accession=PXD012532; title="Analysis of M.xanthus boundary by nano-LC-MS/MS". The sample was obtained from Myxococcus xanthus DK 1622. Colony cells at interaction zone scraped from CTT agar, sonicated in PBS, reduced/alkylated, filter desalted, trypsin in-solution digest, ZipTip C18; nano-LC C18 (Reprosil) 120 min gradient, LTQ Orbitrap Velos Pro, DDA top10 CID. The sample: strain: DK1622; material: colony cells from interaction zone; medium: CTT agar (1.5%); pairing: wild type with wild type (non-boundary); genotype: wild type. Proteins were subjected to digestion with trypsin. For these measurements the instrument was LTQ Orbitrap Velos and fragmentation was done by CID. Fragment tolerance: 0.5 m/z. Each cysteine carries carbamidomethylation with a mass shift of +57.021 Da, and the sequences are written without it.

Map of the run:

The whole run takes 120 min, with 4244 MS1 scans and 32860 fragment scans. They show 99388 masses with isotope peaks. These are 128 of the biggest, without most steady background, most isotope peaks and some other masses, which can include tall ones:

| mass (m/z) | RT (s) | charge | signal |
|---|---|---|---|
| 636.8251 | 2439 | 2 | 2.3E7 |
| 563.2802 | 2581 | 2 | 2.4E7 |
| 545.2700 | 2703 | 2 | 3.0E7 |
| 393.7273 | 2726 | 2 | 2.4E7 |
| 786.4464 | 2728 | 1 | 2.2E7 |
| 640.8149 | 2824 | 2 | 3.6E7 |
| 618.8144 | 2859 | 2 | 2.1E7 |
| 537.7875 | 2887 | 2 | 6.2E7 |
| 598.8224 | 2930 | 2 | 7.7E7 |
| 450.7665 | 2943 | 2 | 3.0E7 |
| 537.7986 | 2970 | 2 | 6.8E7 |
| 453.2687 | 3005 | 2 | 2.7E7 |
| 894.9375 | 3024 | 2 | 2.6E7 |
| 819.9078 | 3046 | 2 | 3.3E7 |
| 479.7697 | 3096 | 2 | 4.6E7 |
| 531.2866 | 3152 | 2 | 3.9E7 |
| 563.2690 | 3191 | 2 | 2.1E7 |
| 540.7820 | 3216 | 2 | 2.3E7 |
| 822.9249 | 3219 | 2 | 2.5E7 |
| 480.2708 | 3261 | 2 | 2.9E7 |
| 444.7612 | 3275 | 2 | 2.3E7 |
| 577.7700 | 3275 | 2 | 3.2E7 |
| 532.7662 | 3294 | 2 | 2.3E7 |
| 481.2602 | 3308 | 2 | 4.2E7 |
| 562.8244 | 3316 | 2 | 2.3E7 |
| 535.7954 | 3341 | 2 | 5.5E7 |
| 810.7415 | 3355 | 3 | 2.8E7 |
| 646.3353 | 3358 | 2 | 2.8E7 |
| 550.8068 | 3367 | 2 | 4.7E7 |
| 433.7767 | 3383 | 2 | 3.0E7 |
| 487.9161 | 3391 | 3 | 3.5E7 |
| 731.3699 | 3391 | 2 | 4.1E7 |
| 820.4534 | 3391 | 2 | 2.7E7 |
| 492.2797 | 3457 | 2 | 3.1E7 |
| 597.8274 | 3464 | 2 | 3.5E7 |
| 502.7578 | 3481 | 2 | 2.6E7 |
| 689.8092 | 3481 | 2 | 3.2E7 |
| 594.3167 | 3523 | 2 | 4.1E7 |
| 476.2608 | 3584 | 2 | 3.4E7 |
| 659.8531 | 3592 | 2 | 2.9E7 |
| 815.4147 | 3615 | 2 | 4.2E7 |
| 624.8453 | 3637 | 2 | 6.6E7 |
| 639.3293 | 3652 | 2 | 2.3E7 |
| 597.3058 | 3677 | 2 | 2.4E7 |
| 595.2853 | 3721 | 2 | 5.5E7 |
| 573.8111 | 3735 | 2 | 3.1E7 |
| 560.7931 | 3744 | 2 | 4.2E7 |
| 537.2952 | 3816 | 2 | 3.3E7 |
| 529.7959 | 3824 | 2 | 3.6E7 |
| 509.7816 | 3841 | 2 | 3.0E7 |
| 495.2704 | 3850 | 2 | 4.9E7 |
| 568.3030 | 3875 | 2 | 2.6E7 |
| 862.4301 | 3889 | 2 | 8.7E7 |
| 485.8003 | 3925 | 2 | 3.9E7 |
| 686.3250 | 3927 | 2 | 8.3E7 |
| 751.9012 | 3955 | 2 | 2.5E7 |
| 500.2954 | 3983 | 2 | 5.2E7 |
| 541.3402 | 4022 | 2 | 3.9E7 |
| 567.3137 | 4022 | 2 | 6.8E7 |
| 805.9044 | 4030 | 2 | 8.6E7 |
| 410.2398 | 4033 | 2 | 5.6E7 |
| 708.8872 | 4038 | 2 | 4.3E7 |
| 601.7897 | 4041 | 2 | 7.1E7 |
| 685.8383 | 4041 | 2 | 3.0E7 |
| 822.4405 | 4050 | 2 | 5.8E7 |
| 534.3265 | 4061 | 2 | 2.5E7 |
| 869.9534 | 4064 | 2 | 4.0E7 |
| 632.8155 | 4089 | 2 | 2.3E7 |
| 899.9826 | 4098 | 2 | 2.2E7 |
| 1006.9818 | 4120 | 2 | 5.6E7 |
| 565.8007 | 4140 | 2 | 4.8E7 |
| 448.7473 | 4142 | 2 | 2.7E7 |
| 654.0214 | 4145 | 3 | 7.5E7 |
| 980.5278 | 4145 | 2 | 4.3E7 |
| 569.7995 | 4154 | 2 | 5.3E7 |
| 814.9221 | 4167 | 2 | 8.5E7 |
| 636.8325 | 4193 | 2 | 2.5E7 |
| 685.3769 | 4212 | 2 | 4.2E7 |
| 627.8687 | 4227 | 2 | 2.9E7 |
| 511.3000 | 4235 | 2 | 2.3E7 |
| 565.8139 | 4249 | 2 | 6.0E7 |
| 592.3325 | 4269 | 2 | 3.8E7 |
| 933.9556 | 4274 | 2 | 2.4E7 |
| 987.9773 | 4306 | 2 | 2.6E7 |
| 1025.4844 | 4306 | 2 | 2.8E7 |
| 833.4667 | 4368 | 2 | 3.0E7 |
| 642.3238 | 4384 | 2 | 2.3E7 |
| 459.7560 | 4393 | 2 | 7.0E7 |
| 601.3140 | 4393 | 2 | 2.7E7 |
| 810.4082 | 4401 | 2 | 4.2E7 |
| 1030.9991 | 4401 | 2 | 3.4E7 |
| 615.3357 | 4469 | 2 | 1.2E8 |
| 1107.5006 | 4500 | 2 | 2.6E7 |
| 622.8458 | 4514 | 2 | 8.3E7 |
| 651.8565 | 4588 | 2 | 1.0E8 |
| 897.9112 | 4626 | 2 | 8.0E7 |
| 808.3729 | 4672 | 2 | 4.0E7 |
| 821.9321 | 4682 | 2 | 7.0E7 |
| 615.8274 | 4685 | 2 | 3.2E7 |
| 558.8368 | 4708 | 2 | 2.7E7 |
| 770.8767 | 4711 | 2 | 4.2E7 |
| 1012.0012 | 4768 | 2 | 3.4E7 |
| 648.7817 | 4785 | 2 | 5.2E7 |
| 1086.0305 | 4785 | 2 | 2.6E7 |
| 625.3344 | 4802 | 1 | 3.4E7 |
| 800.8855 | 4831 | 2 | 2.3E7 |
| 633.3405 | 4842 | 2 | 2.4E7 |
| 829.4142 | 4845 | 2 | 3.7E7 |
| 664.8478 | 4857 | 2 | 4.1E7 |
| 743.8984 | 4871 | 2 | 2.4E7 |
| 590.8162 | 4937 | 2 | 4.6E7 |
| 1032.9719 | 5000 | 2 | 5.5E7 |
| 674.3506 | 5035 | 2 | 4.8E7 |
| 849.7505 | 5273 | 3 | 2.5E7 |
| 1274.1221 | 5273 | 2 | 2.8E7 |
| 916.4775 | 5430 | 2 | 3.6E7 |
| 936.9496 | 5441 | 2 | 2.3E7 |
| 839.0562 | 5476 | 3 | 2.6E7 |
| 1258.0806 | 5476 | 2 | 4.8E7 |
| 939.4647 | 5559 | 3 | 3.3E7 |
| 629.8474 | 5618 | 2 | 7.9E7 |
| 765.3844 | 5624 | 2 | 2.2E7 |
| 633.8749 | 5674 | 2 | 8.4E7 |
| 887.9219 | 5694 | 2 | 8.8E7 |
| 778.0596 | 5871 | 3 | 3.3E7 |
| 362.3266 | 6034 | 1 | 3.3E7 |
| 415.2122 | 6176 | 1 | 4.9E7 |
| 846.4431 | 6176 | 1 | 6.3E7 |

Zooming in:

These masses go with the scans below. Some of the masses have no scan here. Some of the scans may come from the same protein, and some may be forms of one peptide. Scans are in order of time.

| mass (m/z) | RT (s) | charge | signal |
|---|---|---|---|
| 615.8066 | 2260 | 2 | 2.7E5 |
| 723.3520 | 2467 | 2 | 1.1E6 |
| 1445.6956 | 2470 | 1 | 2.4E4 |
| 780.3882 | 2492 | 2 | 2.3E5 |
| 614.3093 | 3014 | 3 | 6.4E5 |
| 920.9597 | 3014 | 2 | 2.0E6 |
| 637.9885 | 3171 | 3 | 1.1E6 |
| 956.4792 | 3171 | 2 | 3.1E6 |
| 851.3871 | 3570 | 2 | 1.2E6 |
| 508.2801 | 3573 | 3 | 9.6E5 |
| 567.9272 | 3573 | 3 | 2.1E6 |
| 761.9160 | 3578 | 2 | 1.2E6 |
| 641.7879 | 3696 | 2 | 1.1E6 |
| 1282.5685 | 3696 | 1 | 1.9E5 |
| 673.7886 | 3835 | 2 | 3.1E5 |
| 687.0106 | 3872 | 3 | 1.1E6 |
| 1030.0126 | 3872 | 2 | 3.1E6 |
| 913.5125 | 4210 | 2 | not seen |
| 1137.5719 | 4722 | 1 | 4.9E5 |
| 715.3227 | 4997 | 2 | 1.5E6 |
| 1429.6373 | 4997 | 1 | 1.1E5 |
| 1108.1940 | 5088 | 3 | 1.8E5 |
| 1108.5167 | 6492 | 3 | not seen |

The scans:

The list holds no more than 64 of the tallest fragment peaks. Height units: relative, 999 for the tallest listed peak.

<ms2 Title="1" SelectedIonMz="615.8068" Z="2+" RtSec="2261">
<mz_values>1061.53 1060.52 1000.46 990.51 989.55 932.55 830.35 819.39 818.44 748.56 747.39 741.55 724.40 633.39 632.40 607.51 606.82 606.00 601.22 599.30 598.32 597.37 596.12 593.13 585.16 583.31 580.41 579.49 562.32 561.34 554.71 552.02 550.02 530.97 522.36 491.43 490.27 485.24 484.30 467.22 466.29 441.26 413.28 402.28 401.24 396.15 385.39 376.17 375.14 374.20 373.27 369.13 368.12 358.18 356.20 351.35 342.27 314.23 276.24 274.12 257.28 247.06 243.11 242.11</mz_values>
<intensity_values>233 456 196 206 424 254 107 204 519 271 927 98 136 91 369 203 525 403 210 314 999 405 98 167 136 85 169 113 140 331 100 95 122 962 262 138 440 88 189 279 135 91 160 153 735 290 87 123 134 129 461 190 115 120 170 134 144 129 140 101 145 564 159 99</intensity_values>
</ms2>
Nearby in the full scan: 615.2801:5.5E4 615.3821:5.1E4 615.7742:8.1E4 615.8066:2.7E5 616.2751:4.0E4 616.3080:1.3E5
First choice: AVAGNADAADVTR
Estimated probability: 0.99
Also possible: -
From: Lipoprotein (MXAN_7333, Q1CVX7)
Ions assigned: 530.97 y11 2+ | 747.39 y7 | 606.82 precursor-H2O 2+ | 818.44 y8 | 1060.52 y11 | 490.27 y4 | 989.55 y10 | 632.40 y6 | 561.34 y5 | 396.15 b5-NH3 | 748.56 y7 iso1 | 932.55 y9 | 1061.53 y11 iso1 | 990.51 y10 iso1 | 819.39 y8 iso1 | 484.30 b6 | 580.41 y12 2+ | 413.28 b5 | 562.32 y5 iso1 | 276.24 y2 | 491.43 y4 iso1 | 724.40 b9-NH3 | 466.29 b6-H2O | 375.14 y3 | 242.11 b3 | 633.39 y6 iso1

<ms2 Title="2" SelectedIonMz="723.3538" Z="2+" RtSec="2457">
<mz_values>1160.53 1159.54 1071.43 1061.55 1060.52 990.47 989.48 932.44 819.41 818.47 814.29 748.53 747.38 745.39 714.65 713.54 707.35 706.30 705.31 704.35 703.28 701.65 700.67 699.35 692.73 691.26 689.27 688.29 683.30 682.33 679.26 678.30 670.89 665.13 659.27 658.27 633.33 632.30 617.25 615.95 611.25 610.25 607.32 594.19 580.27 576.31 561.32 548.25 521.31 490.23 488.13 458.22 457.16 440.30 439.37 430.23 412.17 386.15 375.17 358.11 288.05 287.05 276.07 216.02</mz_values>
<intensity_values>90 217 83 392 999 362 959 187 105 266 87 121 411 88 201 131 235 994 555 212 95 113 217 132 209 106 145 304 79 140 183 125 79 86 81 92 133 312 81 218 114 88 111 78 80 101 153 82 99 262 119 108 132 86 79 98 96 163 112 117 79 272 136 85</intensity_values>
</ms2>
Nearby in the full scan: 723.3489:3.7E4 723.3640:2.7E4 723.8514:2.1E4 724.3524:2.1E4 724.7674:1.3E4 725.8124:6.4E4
Relative to scan 1, the neutral mass is about 215.09 Da heavier. Recurring here: scan 1's y5, y6, y7, y8, y9, y10, y11 and y12 2+. Shifted by that mass: that scan's b3 to 457.16 (b5 here), b6 to 699.35 (b8 here).
First choice: TNAVAGNADAADVTR
Estimated probability: 0.99
Also possible: -
From: Lipoprotein (MXAN_7333, Q1CVX7)
Ions assigned: 1060.52 y11 | 989.48 y10 | 747.38 y7 | 1061.55 y11 iso1 | 990.47 y10 iso1 | 632.30 y6 | 287.05 b3 | 818.47 y8 | 490.23 y4 | 615.95 y13 2+ | 1159.54 y12 | 932.44 y9 | 386.15 b4 | 561.32 y5 | 682.33 b8-NH3 | 276.07 y2 | 633.33 y6 iso1 | 699.35 b8 | 457.16 b5 | 748.53 y7 iso1 | 358.11 a4 or y3-NH3 | 611.25 b7-NH3 | 375.17 y3 | 819.41 y8 iso1 | 1160.53 y12 iso1 | 610.25 b7-H2O | 814.29 b9 | 440.30 b5-NH3 | 216.02 b2 | 1071.43 b12 | 580.27 y12 2+ | 439.37 b5-H2O | 683.30 b8-NH3 iso1

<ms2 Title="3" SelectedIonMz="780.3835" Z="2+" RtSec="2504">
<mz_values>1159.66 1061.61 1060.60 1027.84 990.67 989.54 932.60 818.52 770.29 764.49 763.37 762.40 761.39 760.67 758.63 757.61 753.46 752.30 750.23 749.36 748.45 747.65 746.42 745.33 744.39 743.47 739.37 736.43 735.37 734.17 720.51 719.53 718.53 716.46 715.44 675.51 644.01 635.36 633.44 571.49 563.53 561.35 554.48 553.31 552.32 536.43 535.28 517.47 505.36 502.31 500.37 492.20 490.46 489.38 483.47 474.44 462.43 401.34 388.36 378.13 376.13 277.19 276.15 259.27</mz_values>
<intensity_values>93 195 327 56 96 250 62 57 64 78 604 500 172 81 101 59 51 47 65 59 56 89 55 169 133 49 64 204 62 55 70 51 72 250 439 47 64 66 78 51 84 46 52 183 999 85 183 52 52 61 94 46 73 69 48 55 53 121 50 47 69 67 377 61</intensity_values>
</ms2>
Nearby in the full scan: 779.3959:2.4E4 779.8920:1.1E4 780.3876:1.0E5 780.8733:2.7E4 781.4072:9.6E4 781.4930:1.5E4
Against scan 2, the neutral mass is about 114.06 Da heavier. The peaks in common include scan 2's y4, y5, y7, y8, y9, y10, y11 and y12. Shifted by that mass: that scan's b3 to 401.34 (b4 here), b4 to 500.37 (b5 here).
First choice: NTNAVAGNADAADVTR
Estimated probability: 0.90
Also possible: -
From: Lipoprotein (MXAN_7333, Q1CVX7)
Ions assigned: 276.15 y2 | 1060.60 y11 | 989.54 y10 | 1061.61 y11 iso1 | 401.34 b4 | 990.67 y10 iso1 | 500.37 b5 | 1159.66 y12 | 747.65 y7 | 490.46 y4 | 932.60 y9 | 259.27 y2-NH3 | 818.52 y8 | 748.45 y7 iso1 | 561.35 y5

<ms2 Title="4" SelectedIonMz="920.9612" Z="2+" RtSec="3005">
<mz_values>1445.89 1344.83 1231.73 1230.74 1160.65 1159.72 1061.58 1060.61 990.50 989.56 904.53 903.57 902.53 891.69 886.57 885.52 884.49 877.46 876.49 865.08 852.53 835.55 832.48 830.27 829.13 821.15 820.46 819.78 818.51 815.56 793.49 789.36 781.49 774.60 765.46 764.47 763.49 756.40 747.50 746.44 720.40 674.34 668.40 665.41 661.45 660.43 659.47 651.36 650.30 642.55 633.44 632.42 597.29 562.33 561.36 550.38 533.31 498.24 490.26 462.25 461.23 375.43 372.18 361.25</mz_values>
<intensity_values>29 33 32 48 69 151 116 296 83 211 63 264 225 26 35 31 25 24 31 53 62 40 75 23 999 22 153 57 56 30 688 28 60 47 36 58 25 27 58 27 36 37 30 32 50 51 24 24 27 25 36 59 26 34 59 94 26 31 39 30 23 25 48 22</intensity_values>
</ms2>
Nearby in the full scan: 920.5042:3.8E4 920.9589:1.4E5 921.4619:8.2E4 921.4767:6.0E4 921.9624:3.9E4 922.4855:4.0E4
Compared with scan 3, the neutral mass is about 281.16 Da heavier. Recurring here: scan 3's y4, y5, y7, y8, y10, y11 and y12. Shifted by that mass: scan 3's b5 to 781.49 (b8 here).
First choice: IAPNTNAVAGNADAADVTR
Estimated probability: 0.99
Also possible: -
From: Lipoprotein (MXAN_7333, Q1CVX7)
Ions assigned: 829.13 y17 2+ | 1060.61 y11 | 989.56 y10 | 1159.72 y12 | 1061.58 y11 iso1 | 990.50 y10 iso1 | 1160.65 y12 iso1 | 852.53 b9 | 781.49 b8 | 561.36 y5 | 632.42 y6 | 764.47 b8-NH3 | 747.50 y7 | 818.51 y8 | 1230.74 y13 | 835.55 b9-NH3 | 490.26 y4 | 765.46 b8-NH3 iso1 | 1344.83 y14 | 665.41 b7-NH3 | 1231.73 y13 iso1 | 1445.89 y15 | 375.43 y3 | 763.49 b8-H2O

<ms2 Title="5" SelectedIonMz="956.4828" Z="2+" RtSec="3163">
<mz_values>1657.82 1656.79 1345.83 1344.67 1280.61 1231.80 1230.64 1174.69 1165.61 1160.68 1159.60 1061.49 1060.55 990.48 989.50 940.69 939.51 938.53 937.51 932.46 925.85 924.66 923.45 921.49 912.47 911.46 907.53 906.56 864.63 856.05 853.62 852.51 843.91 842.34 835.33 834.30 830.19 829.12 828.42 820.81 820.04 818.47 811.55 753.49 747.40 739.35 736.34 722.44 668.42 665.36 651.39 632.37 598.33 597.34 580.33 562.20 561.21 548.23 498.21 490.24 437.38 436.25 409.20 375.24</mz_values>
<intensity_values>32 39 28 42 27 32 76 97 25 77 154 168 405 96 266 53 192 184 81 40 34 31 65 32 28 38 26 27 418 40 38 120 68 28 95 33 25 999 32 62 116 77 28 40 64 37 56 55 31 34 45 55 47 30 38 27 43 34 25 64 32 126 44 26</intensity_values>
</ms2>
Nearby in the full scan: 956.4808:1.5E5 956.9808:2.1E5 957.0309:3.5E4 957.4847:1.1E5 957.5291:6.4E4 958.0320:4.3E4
Relative to scan 4, this peptide measures about 71.04 Da heavier. Shared peaks include scan 4's y7, y8, y10, y11, y12, y13, y14 and y17 2+. Moved by the same mass: that scan's b8 to 852.51 (b9 here), b9 to 923.45 (b10 here).
First choice: AIAPNTNAVAGNADAADVTR
Estimated probability: 0.99
Also possible: -
From: Lipoprotein (MXAN_7333, Q1CVX7)
Ions assigned: 829.12 y17 2+ | 864.63 y18 2+ | 1060.55 y11 | 989.50 y10 | 1061.49 y11 iso1 | 1159.60 y12 | 852.51 b9 | 820.04 y17-H2O 2+ | 990.48 y10 iso1 | 835.33 b9-NH3 | 1160.68 y12 iso1 | 818.47 y8 | 1230.64 y13 | 923.45 b10 | 490.24 y4 | 747.40 y7 | 736.34 b8-NH3 | 632.37 y6 | 561.21 y5 | 1344.67 y14 | 753.49 b8 | 932.46 y9 | 1656.79 y17 | 580.33 y12 2+ | 853.62 b9 iso1 | 665.36 b7-NH3 | 1657.82 y17 iso1 | 1231.80 y13 iso1 | 1345.83 y14 iso1 | 1280.61 b14 | 906.56 b10-NH3 | 375.24 y3 | 1165.61 b13

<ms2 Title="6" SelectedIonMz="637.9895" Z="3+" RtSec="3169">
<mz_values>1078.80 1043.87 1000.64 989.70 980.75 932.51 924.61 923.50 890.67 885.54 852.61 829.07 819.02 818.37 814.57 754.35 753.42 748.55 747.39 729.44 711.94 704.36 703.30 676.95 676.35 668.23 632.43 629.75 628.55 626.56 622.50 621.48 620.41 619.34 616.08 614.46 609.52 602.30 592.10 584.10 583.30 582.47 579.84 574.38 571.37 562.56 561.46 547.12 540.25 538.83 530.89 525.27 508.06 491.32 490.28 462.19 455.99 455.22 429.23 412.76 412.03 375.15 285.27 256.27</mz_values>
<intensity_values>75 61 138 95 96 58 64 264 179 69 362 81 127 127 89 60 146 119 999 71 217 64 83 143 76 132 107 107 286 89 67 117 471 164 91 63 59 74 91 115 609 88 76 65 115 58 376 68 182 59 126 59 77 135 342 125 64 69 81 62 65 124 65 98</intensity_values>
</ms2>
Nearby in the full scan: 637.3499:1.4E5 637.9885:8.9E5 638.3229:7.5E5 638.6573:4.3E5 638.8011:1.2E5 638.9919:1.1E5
The same neutral mass as scan 5, at another charge and at about the same time. Shared peaks include that scan's y3, y4, y5, y6, y7, y8, y9 and y17 2+.
First choice: AIAPNTNAVAGNADAADVTR
Estimated probability: 0.99
Also possible: -
From: Lipoprotein (MXAN_7333, Q1CVX7)
Ions assigned: 747.39 y7 | 583.30 b13 2+ | 561.46 y5 | 852.61 b9 | 490.28 y4 | 923.50 b10 | 711.94 b16 2+ | 753.42 b8 | 491.32 y4 iso1 | 819.02 b18 2+ | 818.37 y8 | 530.89 y11 2+ | 462.19 b10 2+ | 375.15 y3 | 748.55 y7 iso1 | 571.37 y12-H2O 2+ | 632.43 y6 | 256.27 b3 | 616.08 y13 2+ | 829.07 y17 2+ | 676.35 b15 2+ | 729.44 y7-H2O | 574.38 b13-H2O 2+ | 924.61 b10 iso1 | 754.35 b8 iso1 | 538.83 b12-H2O 2+ | 562.56 y5 iso1 | 932.51 y9

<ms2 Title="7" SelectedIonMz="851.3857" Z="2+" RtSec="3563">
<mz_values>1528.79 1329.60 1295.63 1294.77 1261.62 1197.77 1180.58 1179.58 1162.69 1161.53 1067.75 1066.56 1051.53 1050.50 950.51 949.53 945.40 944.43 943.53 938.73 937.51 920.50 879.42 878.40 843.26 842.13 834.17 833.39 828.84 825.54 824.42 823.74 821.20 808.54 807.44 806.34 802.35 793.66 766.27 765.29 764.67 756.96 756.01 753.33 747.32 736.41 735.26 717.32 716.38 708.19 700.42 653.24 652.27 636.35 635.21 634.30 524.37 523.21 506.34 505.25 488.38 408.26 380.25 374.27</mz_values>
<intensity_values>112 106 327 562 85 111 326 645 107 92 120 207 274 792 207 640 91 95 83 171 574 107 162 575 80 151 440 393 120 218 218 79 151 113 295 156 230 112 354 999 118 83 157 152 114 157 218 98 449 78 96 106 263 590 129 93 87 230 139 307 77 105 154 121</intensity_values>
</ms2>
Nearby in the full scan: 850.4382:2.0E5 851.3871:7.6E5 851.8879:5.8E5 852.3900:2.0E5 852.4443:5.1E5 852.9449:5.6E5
First choice: VGNHDETAIEMMQAR
Estimated probability: 0.99
Also possible: -
From: Lipoprotein (MXAN_7333, Q1CVX7)
Ions assigned: 765.29 y6 | 1050.50 y9 | 1179.58 y10 | 949.53 y8 | 636.35 y5 | 878.40 y7 | 937.51 b9 | 1294.77 y11 | 716.38 y12 2+ | 766.27 y6 iso1 | 1295.63 y11 iso1 | 1180.58 y10 iso1 | 505.25 y4 | 807.44 b8-NH3 | 1051.53 y9 iso1 | 652.27 b6 | 523.21 b5 | 735.26 b7-H2O | 824.42 b8 | 1066.56 b10 | 950.51 y8 iso1 | 879.42 y7 iso1 | 806.34 b8-H2O | 380.25 a4 | 753.33 b7 | 506.34 y4 iso1 | 635.21 b6-NH3 | 374.27 y3 | 1067.75 b10 iso1 | 747.32 y6-H2O | 808.54 b8-NH3 iso1 | 920.50 b9-NH3 | 653.24 b6 iso1 | 408.26 b4 | 634.30 b6-H2O | 1161.53 y10-H2O | 524.37 b5 iso1 | 488.38 y4-NH3

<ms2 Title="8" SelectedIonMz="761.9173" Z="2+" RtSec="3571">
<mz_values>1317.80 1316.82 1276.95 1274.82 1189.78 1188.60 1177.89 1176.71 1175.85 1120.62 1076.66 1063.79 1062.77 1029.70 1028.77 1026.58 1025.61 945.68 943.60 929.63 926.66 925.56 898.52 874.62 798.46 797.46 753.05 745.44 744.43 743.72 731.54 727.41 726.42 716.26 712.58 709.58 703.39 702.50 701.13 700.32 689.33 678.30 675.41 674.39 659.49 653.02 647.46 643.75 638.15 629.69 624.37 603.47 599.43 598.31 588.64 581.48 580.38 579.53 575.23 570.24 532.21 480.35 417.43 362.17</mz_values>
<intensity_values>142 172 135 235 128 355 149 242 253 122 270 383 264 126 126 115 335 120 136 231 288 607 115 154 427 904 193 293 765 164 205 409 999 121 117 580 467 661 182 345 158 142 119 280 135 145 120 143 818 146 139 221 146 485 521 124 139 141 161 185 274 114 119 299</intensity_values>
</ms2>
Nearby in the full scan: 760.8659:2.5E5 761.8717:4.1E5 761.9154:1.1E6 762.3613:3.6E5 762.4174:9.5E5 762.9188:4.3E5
First choice: VFDVHKPGPVVVET
Estimated probability: 0.99
Also possible: -
From: Lipoprotein (MXAN_7333, Q1CVX7)
Ions assigned: 726.42 b6 | 797.46 y8 | 702.50 b13 2+ | 925.56 y9 | 588.64 b11 2+ | 598.31 b5 | 798.46 y8 iso1 | 727.41 b6 iso1 | 700.32 y7 | 362.17 b3 | 926.66 y9 iso1 | 1076.66 b10 | 1274.82 b12 | 753.05 precursor-H2O 2+ | 570.24 a5 | 701.13 y7 iso1 | 599.43 b5 iso1 | 712.58 y13 2+

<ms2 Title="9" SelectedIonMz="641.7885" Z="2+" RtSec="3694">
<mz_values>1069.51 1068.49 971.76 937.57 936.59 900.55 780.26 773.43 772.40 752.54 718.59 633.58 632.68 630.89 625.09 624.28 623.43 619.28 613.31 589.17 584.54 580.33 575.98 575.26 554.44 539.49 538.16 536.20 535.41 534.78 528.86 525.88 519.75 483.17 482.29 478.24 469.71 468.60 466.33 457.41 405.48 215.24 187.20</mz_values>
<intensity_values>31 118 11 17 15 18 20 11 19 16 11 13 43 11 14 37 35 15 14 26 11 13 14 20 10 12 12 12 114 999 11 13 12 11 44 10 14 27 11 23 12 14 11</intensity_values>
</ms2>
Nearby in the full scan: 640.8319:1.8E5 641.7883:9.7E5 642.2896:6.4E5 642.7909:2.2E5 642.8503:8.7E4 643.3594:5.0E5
First choice: DVPAQEWDHVS
Estimated probability: 0.99
Also possible: -
From: Lipoprotein (MXAN_7333, Q1CVX7)
Ions assigned: 534.78 y9 2+ | 1068.49 y9 | 623.43 b6-NH3 | 1069.51 y9 iso1 | 457.41 y4

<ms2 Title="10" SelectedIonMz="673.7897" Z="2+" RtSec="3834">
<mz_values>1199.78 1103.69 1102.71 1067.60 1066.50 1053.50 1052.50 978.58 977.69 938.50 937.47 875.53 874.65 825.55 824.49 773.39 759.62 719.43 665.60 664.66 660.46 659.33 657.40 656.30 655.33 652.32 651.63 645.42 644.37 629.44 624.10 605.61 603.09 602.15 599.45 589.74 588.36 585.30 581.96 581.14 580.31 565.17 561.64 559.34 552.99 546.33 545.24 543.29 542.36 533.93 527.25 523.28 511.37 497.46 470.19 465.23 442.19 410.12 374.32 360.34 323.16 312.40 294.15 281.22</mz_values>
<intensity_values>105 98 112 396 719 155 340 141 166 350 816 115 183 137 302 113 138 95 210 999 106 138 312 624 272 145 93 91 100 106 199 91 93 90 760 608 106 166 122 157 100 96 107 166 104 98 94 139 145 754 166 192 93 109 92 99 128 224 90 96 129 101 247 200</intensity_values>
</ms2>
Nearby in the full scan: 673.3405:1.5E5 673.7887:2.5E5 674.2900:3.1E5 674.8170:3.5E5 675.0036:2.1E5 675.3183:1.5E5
Against scan 7, the neutral mass is about 355.19 Da lighter. Shared peaks include that scan's b6, b9 and b10. Shifted by that mass: scan 7's y5 to 281.22 (y2 here), y6 to 410.12 (y3 here), y10 to 824.49 (y7 here).
First choice: VGNHDETAIEMM
Estimated probability: 0.99
Also possible: -
From: Lipoprotein (MXAN_7333, Q1CVX7)
Ions assigned: 664.66 precursor-H2O 2+ | 937.47 b9 | 599.45 b11 2+ | 533.93 b10 2+ | 1066.50 b10 | 1067.60 b10 iso1 | 938.50 b9 iso1 | 824.49 y7 | 410.12 y3 | 281.22 y2 | 523.28 y4 or b5 | 652.32 b6 | 825.55 y7 iso1

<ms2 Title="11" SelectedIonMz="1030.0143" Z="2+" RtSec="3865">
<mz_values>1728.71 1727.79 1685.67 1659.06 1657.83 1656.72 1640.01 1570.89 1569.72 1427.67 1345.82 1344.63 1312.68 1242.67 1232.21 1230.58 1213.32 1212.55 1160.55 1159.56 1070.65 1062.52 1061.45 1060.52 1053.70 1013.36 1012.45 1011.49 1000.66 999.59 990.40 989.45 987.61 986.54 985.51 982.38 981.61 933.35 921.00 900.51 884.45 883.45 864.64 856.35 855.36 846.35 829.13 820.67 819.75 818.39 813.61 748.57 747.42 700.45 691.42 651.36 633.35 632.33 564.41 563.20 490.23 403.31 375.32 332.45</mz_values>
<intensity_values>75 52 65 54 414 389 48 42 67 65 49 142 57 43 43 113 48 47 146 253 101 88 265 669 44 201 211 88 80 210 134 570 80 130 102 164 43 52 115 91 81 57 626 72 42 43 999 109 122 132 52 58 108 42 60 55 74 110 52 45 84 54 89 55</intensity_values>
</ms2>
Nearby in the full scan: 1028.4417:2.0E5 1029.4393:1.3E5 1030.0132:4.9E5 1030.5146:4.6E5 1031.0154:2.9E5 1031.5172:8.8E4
Relative to scan 5, the neutral mass is about 147.06 Da heavier. The peaks in common include scan 5's y10, y11, y12, y13, y14, y17, y17 2+ and y18 2+. Shifted by that mass: that scan's b8 to 900.51 (b9 here), b9 to 999.59 (b10 here), b10 to 1070.65 (b11 here), b13 to 1312.68 (b14 here).
First choice: FAIAPNTNAVAGNADAADVTR
Estimated probability: 0.99
Also possible: -
From: Lipoprotein (MXAN_7333, Q1CVX7)
Ions assigned: 829.13 y17 2+ | 1060.52 y11 | 864.64 y18 2+ | 989.45 y10 | 1657.83 y17 iso1 | 1656.72 y17 | 1061.45 y11 iso1 | 1159.56 y12 | 999.59 b10 | 1160.55 y12 iso1 | 1344.63 y14 | 990.40 y10 iso1 | 818.39 y8 | 921.00 y19 2+ | 1230.58 y13 | 632.33 y6 | 747.42 y7 | 1070.65 b11 | 900.51 b9 | 375.32 y3 | 490.23 y4 | 1000.66 b10 iso1 | 1569.72 b17 | 748.57 y7 iso1 | 1312.68 b14 | 883.45 b9-NH3 | 403.31 b4 | 1727.79 y18 | 1345.82 y14 iso1 | 1212.55 y13-H2O | 981.61 b10-H2O | 1570.89 b17 iso1 | 855.36 y18-H2O 2+

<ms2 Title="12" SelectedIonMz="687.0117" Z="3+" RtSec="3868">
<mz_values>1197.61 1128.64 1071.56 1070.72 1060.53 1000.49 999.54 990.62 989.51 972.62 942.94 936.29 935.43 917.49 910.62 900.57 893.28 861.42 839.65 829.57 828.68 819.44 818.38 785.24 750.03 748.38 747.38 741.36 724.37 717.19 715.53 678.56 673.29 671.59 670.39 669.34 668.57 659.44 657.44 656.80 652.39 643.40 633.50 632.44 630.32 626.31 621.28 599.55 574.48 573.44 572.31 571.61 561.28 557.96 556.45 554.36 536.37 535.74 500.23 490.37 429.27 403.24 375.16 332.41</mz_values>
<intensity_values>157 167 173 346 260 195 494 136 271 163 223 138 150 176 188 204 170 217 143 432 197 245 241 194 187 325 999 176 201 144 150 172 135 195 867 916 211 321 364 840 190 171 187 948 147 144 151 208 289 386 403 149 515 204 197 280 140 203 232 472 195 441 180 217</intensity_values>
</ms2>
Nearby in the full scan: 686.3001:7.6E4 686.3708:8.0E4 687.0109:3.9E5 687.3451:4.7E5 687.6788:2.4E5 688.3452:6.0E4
The same neutral mass as scan 11, at another charge and at about the same time. Shared peaks include that scan's b11, y3, y4, y6, y7, y8, y10 and y11.
First choice: FAIAPNTNAVAGNADAADVTR
Estimated probability: 0.99
Also possible: -
From: Lipoprotein (MXAN_7333, Q1CVX7)
Ions assigned: 747.38 y7 | 632.44 y6 | 656.80 b14 2+ | 561.28 y5 | 999.54 b10 | 490.37 y4 | 403.24 b4 | 1070.72 b11 | 748.38 y7 iso1 | 989.51 y10 | 1060.53 y11 | 818.38 y8 | 500.23 b5 or b10 2+ | 942.94 b20 2+ | 900.57 b9 | 535.74 b11 2+ | 1000.49 b10 iso1 | 633.50 y6 iso1 | 750.03 b16 2+ | 375.16 y3 | 1071.56 b11 iso1 | 621.28 b13 2+ | 990.62 y10 iso1

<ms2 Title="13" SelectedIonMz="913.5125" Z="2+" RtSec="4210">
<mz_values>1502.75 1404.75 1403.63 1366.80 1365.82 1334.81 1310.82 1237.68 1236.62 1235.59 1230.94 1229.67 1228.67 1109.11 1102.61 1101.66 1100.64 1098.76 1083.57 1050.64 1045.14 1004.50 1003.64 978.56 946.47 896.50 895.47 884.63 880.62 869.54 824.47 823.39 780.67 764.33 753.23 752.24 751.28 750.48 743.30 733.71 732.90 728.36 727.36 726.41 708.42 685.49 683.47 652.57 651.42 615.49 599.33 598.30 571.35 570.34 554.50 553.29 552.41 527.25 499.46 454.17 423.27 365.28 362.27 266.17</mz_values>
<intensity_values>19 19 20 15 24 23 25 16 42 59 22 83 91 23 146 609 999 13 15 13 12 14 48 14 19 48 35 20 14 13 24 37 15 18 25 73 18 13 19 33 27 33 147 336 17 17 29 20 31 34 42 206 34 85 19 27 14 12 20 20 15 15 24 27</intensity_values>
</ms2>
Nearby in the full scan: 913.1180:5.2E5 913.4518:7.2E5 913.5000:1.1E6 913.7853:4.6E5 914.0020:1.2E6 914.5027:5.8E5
Relative to scan 8, the neutral mass is about 303.19 Da heavier. Recurring here: scan 8's b3, b5 and b6. Shifted by that mass: that scan's y7 to 1003.64 (y9 here), y8 to 1100.64 (y10 here), y9 to 1228.67 (y11 here).
First choice: VFDVHKPGPVVVETFR
Estimated probability: 0.90
Also possible: -
From: Lipoprotein (MXAN_7333, Q1CVX7)
Ions assigned: 1100.64 y10 | 1101.66 y10 iso1 | 726.41 b6 | 598.30 b5 | 727.36 b6 iso1 | 1228.67 y11 | 570.34 a5 | 1229.67 y11 iso1 | 1003.64 y9 | 599.33 b5 iso1 | 823.39 b7 | 651.42 y5 | 683.47 y12 2+ | 732.90 y13 2+ | 362.27 b3 | 824.47 b7 iso1 | 1365.82 y12 | 1366.80 y12 iso1 | 423.27 y3 | 1004.50 y9 iso1

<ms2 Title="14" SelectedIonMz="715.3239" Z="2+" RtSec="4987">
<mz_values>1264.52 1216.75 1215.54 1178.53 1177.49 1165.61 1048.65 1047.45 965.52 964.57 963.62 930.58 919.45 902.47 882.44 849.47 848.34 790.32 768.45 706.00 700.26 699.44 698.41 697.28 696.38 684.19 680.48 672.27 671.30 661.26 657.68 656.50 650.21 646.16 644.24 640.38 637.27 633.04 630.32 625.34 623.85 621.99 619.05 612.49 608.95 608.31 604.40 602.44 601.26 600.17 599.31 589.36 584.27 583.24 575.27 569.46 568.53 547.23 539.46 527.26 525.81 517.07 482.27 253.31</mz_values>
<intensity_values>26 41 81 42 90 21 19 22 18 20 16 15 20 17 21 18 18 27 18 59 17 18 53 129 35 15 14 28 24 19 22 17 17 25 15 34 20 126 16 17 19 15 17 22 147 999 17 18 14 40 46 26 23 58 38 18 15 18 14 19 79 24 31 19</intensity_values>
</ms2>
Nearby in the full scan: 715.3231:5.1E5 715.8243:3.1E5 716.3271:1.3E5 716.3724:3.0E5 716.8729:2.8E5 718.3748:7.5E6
First choice: DVPAQEWDHVSF
Estimated probability: 0.98
Also possible: -
From: Lipoprotein (MXAN_7333, Q1CVX7)
Ions assigned: 608.31 y10 2+ | 633.04 b11 2+ | 1177.49 b10 | 1215.54 y10 | 599.31 y10-H2O 2+ | 1178.53 b10 iso1 | 640.38 b6 | 790.32 y6 | 1264.52 b11 | 1047.45 y8 | 919.45 y7

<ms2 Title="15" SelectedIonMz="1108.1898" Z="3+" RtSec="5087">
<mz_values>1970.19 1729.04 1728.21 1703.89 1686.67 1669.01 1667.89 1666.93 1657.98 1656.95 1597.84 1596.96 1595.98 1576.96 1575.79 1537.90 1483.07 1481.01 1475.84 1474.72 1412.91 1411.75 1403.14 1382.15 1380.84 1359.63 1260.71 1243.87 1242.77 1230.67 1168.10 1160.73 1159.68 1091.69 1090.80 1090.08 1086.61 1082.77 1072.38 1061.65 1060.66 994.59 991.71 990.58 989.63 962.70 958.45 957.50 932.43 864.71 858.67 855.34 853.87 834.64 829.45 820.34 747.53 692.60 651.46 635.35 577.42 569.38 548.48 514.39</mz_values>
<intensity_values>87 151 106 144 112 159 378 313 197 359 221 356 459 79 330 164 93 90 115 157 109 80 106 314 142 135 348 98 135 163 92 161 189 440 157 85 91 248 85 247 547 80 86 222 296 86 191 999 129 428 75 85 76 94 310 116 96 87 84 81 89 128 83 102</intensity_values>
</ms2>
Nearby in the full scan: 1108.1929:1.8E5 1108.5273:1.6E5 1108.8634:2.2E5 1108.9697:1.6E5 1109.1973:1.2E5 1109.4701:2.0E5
Against scan 11, this peptide measures about 1263.53 Da heavier. Shared peaks include scan 11's y7, y10, y11, y12, y13, y17 and y18 2+. Moved by the same mass: scan 11's b4 to 1666.93 (b15 here).
First choice: DVPAQEWDHVSFAIAPNTNAVAGNADAADVTR
Estimated probability: 0.90
Also possible: -
From: Lipoprotein (MXAN_7333, Q1CVX7)
Ions assigned: 1060.66 y11 | 1595.98 b14 | 864.71 y18 2+ | 1667.89 b15 iso1 | 1656.95 y17 | 1596.96 b14 iso1 | 1666.93 b15 | 989.63 y10 | 1082.77 b20 2+ | 1061.65 y11 iso1 | 990.58 y10 iso1 | 1657.98 y17 iso1 | 1159.68 y12 | 1230.67 y13 | 1160.73 y12 iso1 | 1474.72 b29 2+ | 932.43 y9 or y27-H2O 3+ | 747.53 y7 | 1411.75 b12

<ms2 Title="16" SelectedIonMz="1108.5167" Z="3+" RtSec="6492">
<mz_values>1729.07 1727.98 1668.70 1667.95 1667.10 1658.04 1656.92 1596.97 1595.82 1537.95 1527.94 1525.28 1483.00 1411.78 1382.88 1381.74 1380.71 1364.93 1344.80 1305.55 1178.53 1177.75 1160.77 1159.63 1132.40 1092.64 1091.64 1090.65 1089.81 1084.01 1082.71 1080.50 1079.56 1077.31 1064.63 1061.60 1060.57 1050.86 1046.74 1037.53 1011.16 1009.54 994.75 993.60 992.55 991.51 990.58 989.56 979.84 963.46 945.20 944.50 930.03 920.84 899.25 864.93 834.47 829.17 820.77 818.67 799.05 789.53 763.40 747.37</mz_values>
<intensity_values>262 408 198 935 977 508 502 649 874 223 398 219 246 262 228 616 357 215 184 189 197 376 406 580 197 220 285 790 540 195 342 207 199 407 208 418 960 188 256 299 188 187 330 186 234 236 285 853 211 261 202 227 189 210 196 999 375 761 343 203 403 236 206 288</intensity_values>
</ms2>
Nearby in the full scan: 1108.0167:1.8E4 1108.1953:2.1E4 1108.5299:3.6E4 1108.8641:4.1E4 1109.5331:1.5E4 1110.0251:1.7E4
Against scan 15, this peptide measures about 0.98 Da heavier. The peaks in common include scan 15's y7, y10, y11, y12 and y17.
First choice: DVPAQ(+0.98)EWDHVSFAIAPNTNAVAGNADAADVTR
Estimated probability: 0.65
Also possible: DVPAQEWDHVSFAIAPN(+0.98)TNAVAGNADAADVTR, 0.05; DVPAQEWDHVSFAIAPNTNAVAGNADAADVTR picked at isotope +1, 0.05; something unlisted, 0.25
From: Lipoprotein (MXAN_7333, Q1CVX7), if the peptide is right
Ions assigned for the first candidate: 1060.57 y11 | 989.56 y10 | 829.17 y17 2+ | 1159.63 y12 | 1658.04 y17 iso1 | 1656.92 y17 | 1061.60 y11 iso1 | 1727.98 y18 | 1160.77 y12 iso1 | 799.05 b14 2+ | 834.47 b15 2+ | 1037.53 y30 3+ | 747.37 y7 | 1729.07 y18 iso1 | 1079.56 b9 | 1344.80 y14

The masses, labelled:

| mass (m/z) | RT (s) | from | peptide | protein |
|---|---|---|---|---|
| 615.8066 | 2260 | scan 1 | AVAGNADAADVTR | Lipoprotein (Q1CVX7) |
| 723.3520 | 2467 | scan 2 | TNAVAGNADAADVTR | Lipoprotein (Q1CVX7) |
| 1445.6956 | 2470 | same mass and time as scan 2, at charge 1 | TNAVAGNADAADVTR | Lipoprotein (Q1CVX7) |
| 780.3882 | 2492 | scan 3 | NTNAVAGNADAADVTR | Lipoprotein (Q1CVX7) |
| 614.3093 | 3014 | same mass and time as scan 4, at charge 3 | IAPNTNAVAGNADAADVTR | Lipoprotein (Q1CVX7) |
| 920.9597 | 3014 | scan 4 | IAPNTNAVAGNADAADVTR | Lipoprotein (Q1CVX7) |
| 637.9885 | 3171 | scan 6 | AIAPNTNAVAGNADAADVTR | Lipoprotein (Q1CVX7) |
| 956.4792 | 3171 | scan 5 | AIAPNTNAVAGNADAADVTR | Lipoprotein (Q1CVX7) |
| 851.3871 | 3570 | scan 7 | VGNHDETAIEMMQAR | Lipoprotein (Q1CVX7) |
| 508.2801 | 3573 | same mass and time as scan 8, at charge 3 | VFDVHKPGPVVVET | Lipoprotein (Q1CVX7) |
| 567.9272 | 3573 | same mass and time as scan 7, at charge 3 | VGNHDETAIEMMQAR | Lipoprotein (Q1CVX7) |
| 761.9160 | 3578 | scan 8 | VFDVHKPGPVVVET | Lipoprotein (Q1CVX7) |
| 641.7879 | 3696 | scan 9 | DVPAQEWDHVS | Lipoprotein (Q1CVX7) |
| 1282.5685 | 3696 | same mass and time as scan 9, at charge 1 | DVPAQEWDHVS | Lipoprotein (Q1CVX7) |
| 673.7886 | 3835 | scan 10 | VGNHDETAIEMM | Lipoprotein (Q1CVX7) |
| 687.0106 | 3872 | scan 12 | FAIAPNTNAVAGNADAADVTR | Lipoprotein (Q1CVX7) |
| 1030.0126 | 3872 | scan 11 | FAIAPNTNAVAGNADAADVTR | Lipoprotein (Q1CVX7) |
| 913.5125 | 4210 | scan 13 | VFDVHKPGPVVVETFR | Lipoprotein (Q1CVX7) |
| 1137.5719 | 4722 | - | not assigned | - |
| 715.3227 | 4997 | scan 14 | DVPAQEWDHVSF | Lipoprotein (Q1CVX7) |
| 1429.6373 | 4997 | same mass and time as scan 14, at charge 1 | DVPAQEWDHVSF | Lipoprotein (Q1CVX7) |
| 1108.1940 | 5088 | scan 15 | DVPAQEWDHVSFAIAPNTNAVAGNADAADVTR | Lipoprotein (Q1CVX7) |
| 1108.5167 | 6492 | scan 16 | DVPAQ(+0.98)EWDHVSFAIAPNTNAVAGNADAADVTR (uncertain) | Lipoprotein (Q1CVX7), if the peptide is right |

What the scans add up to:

- Scans 1, 2, 3, 4, 5, 6, 7, 8, 9, 10, 11, 12, 13, 14 and 15: 13 peptides of Lipoprotein (MXAN_7333, Q1CVX7). These scans cover residues 74-136 of its 286 residues. Scan 16 may belong here too.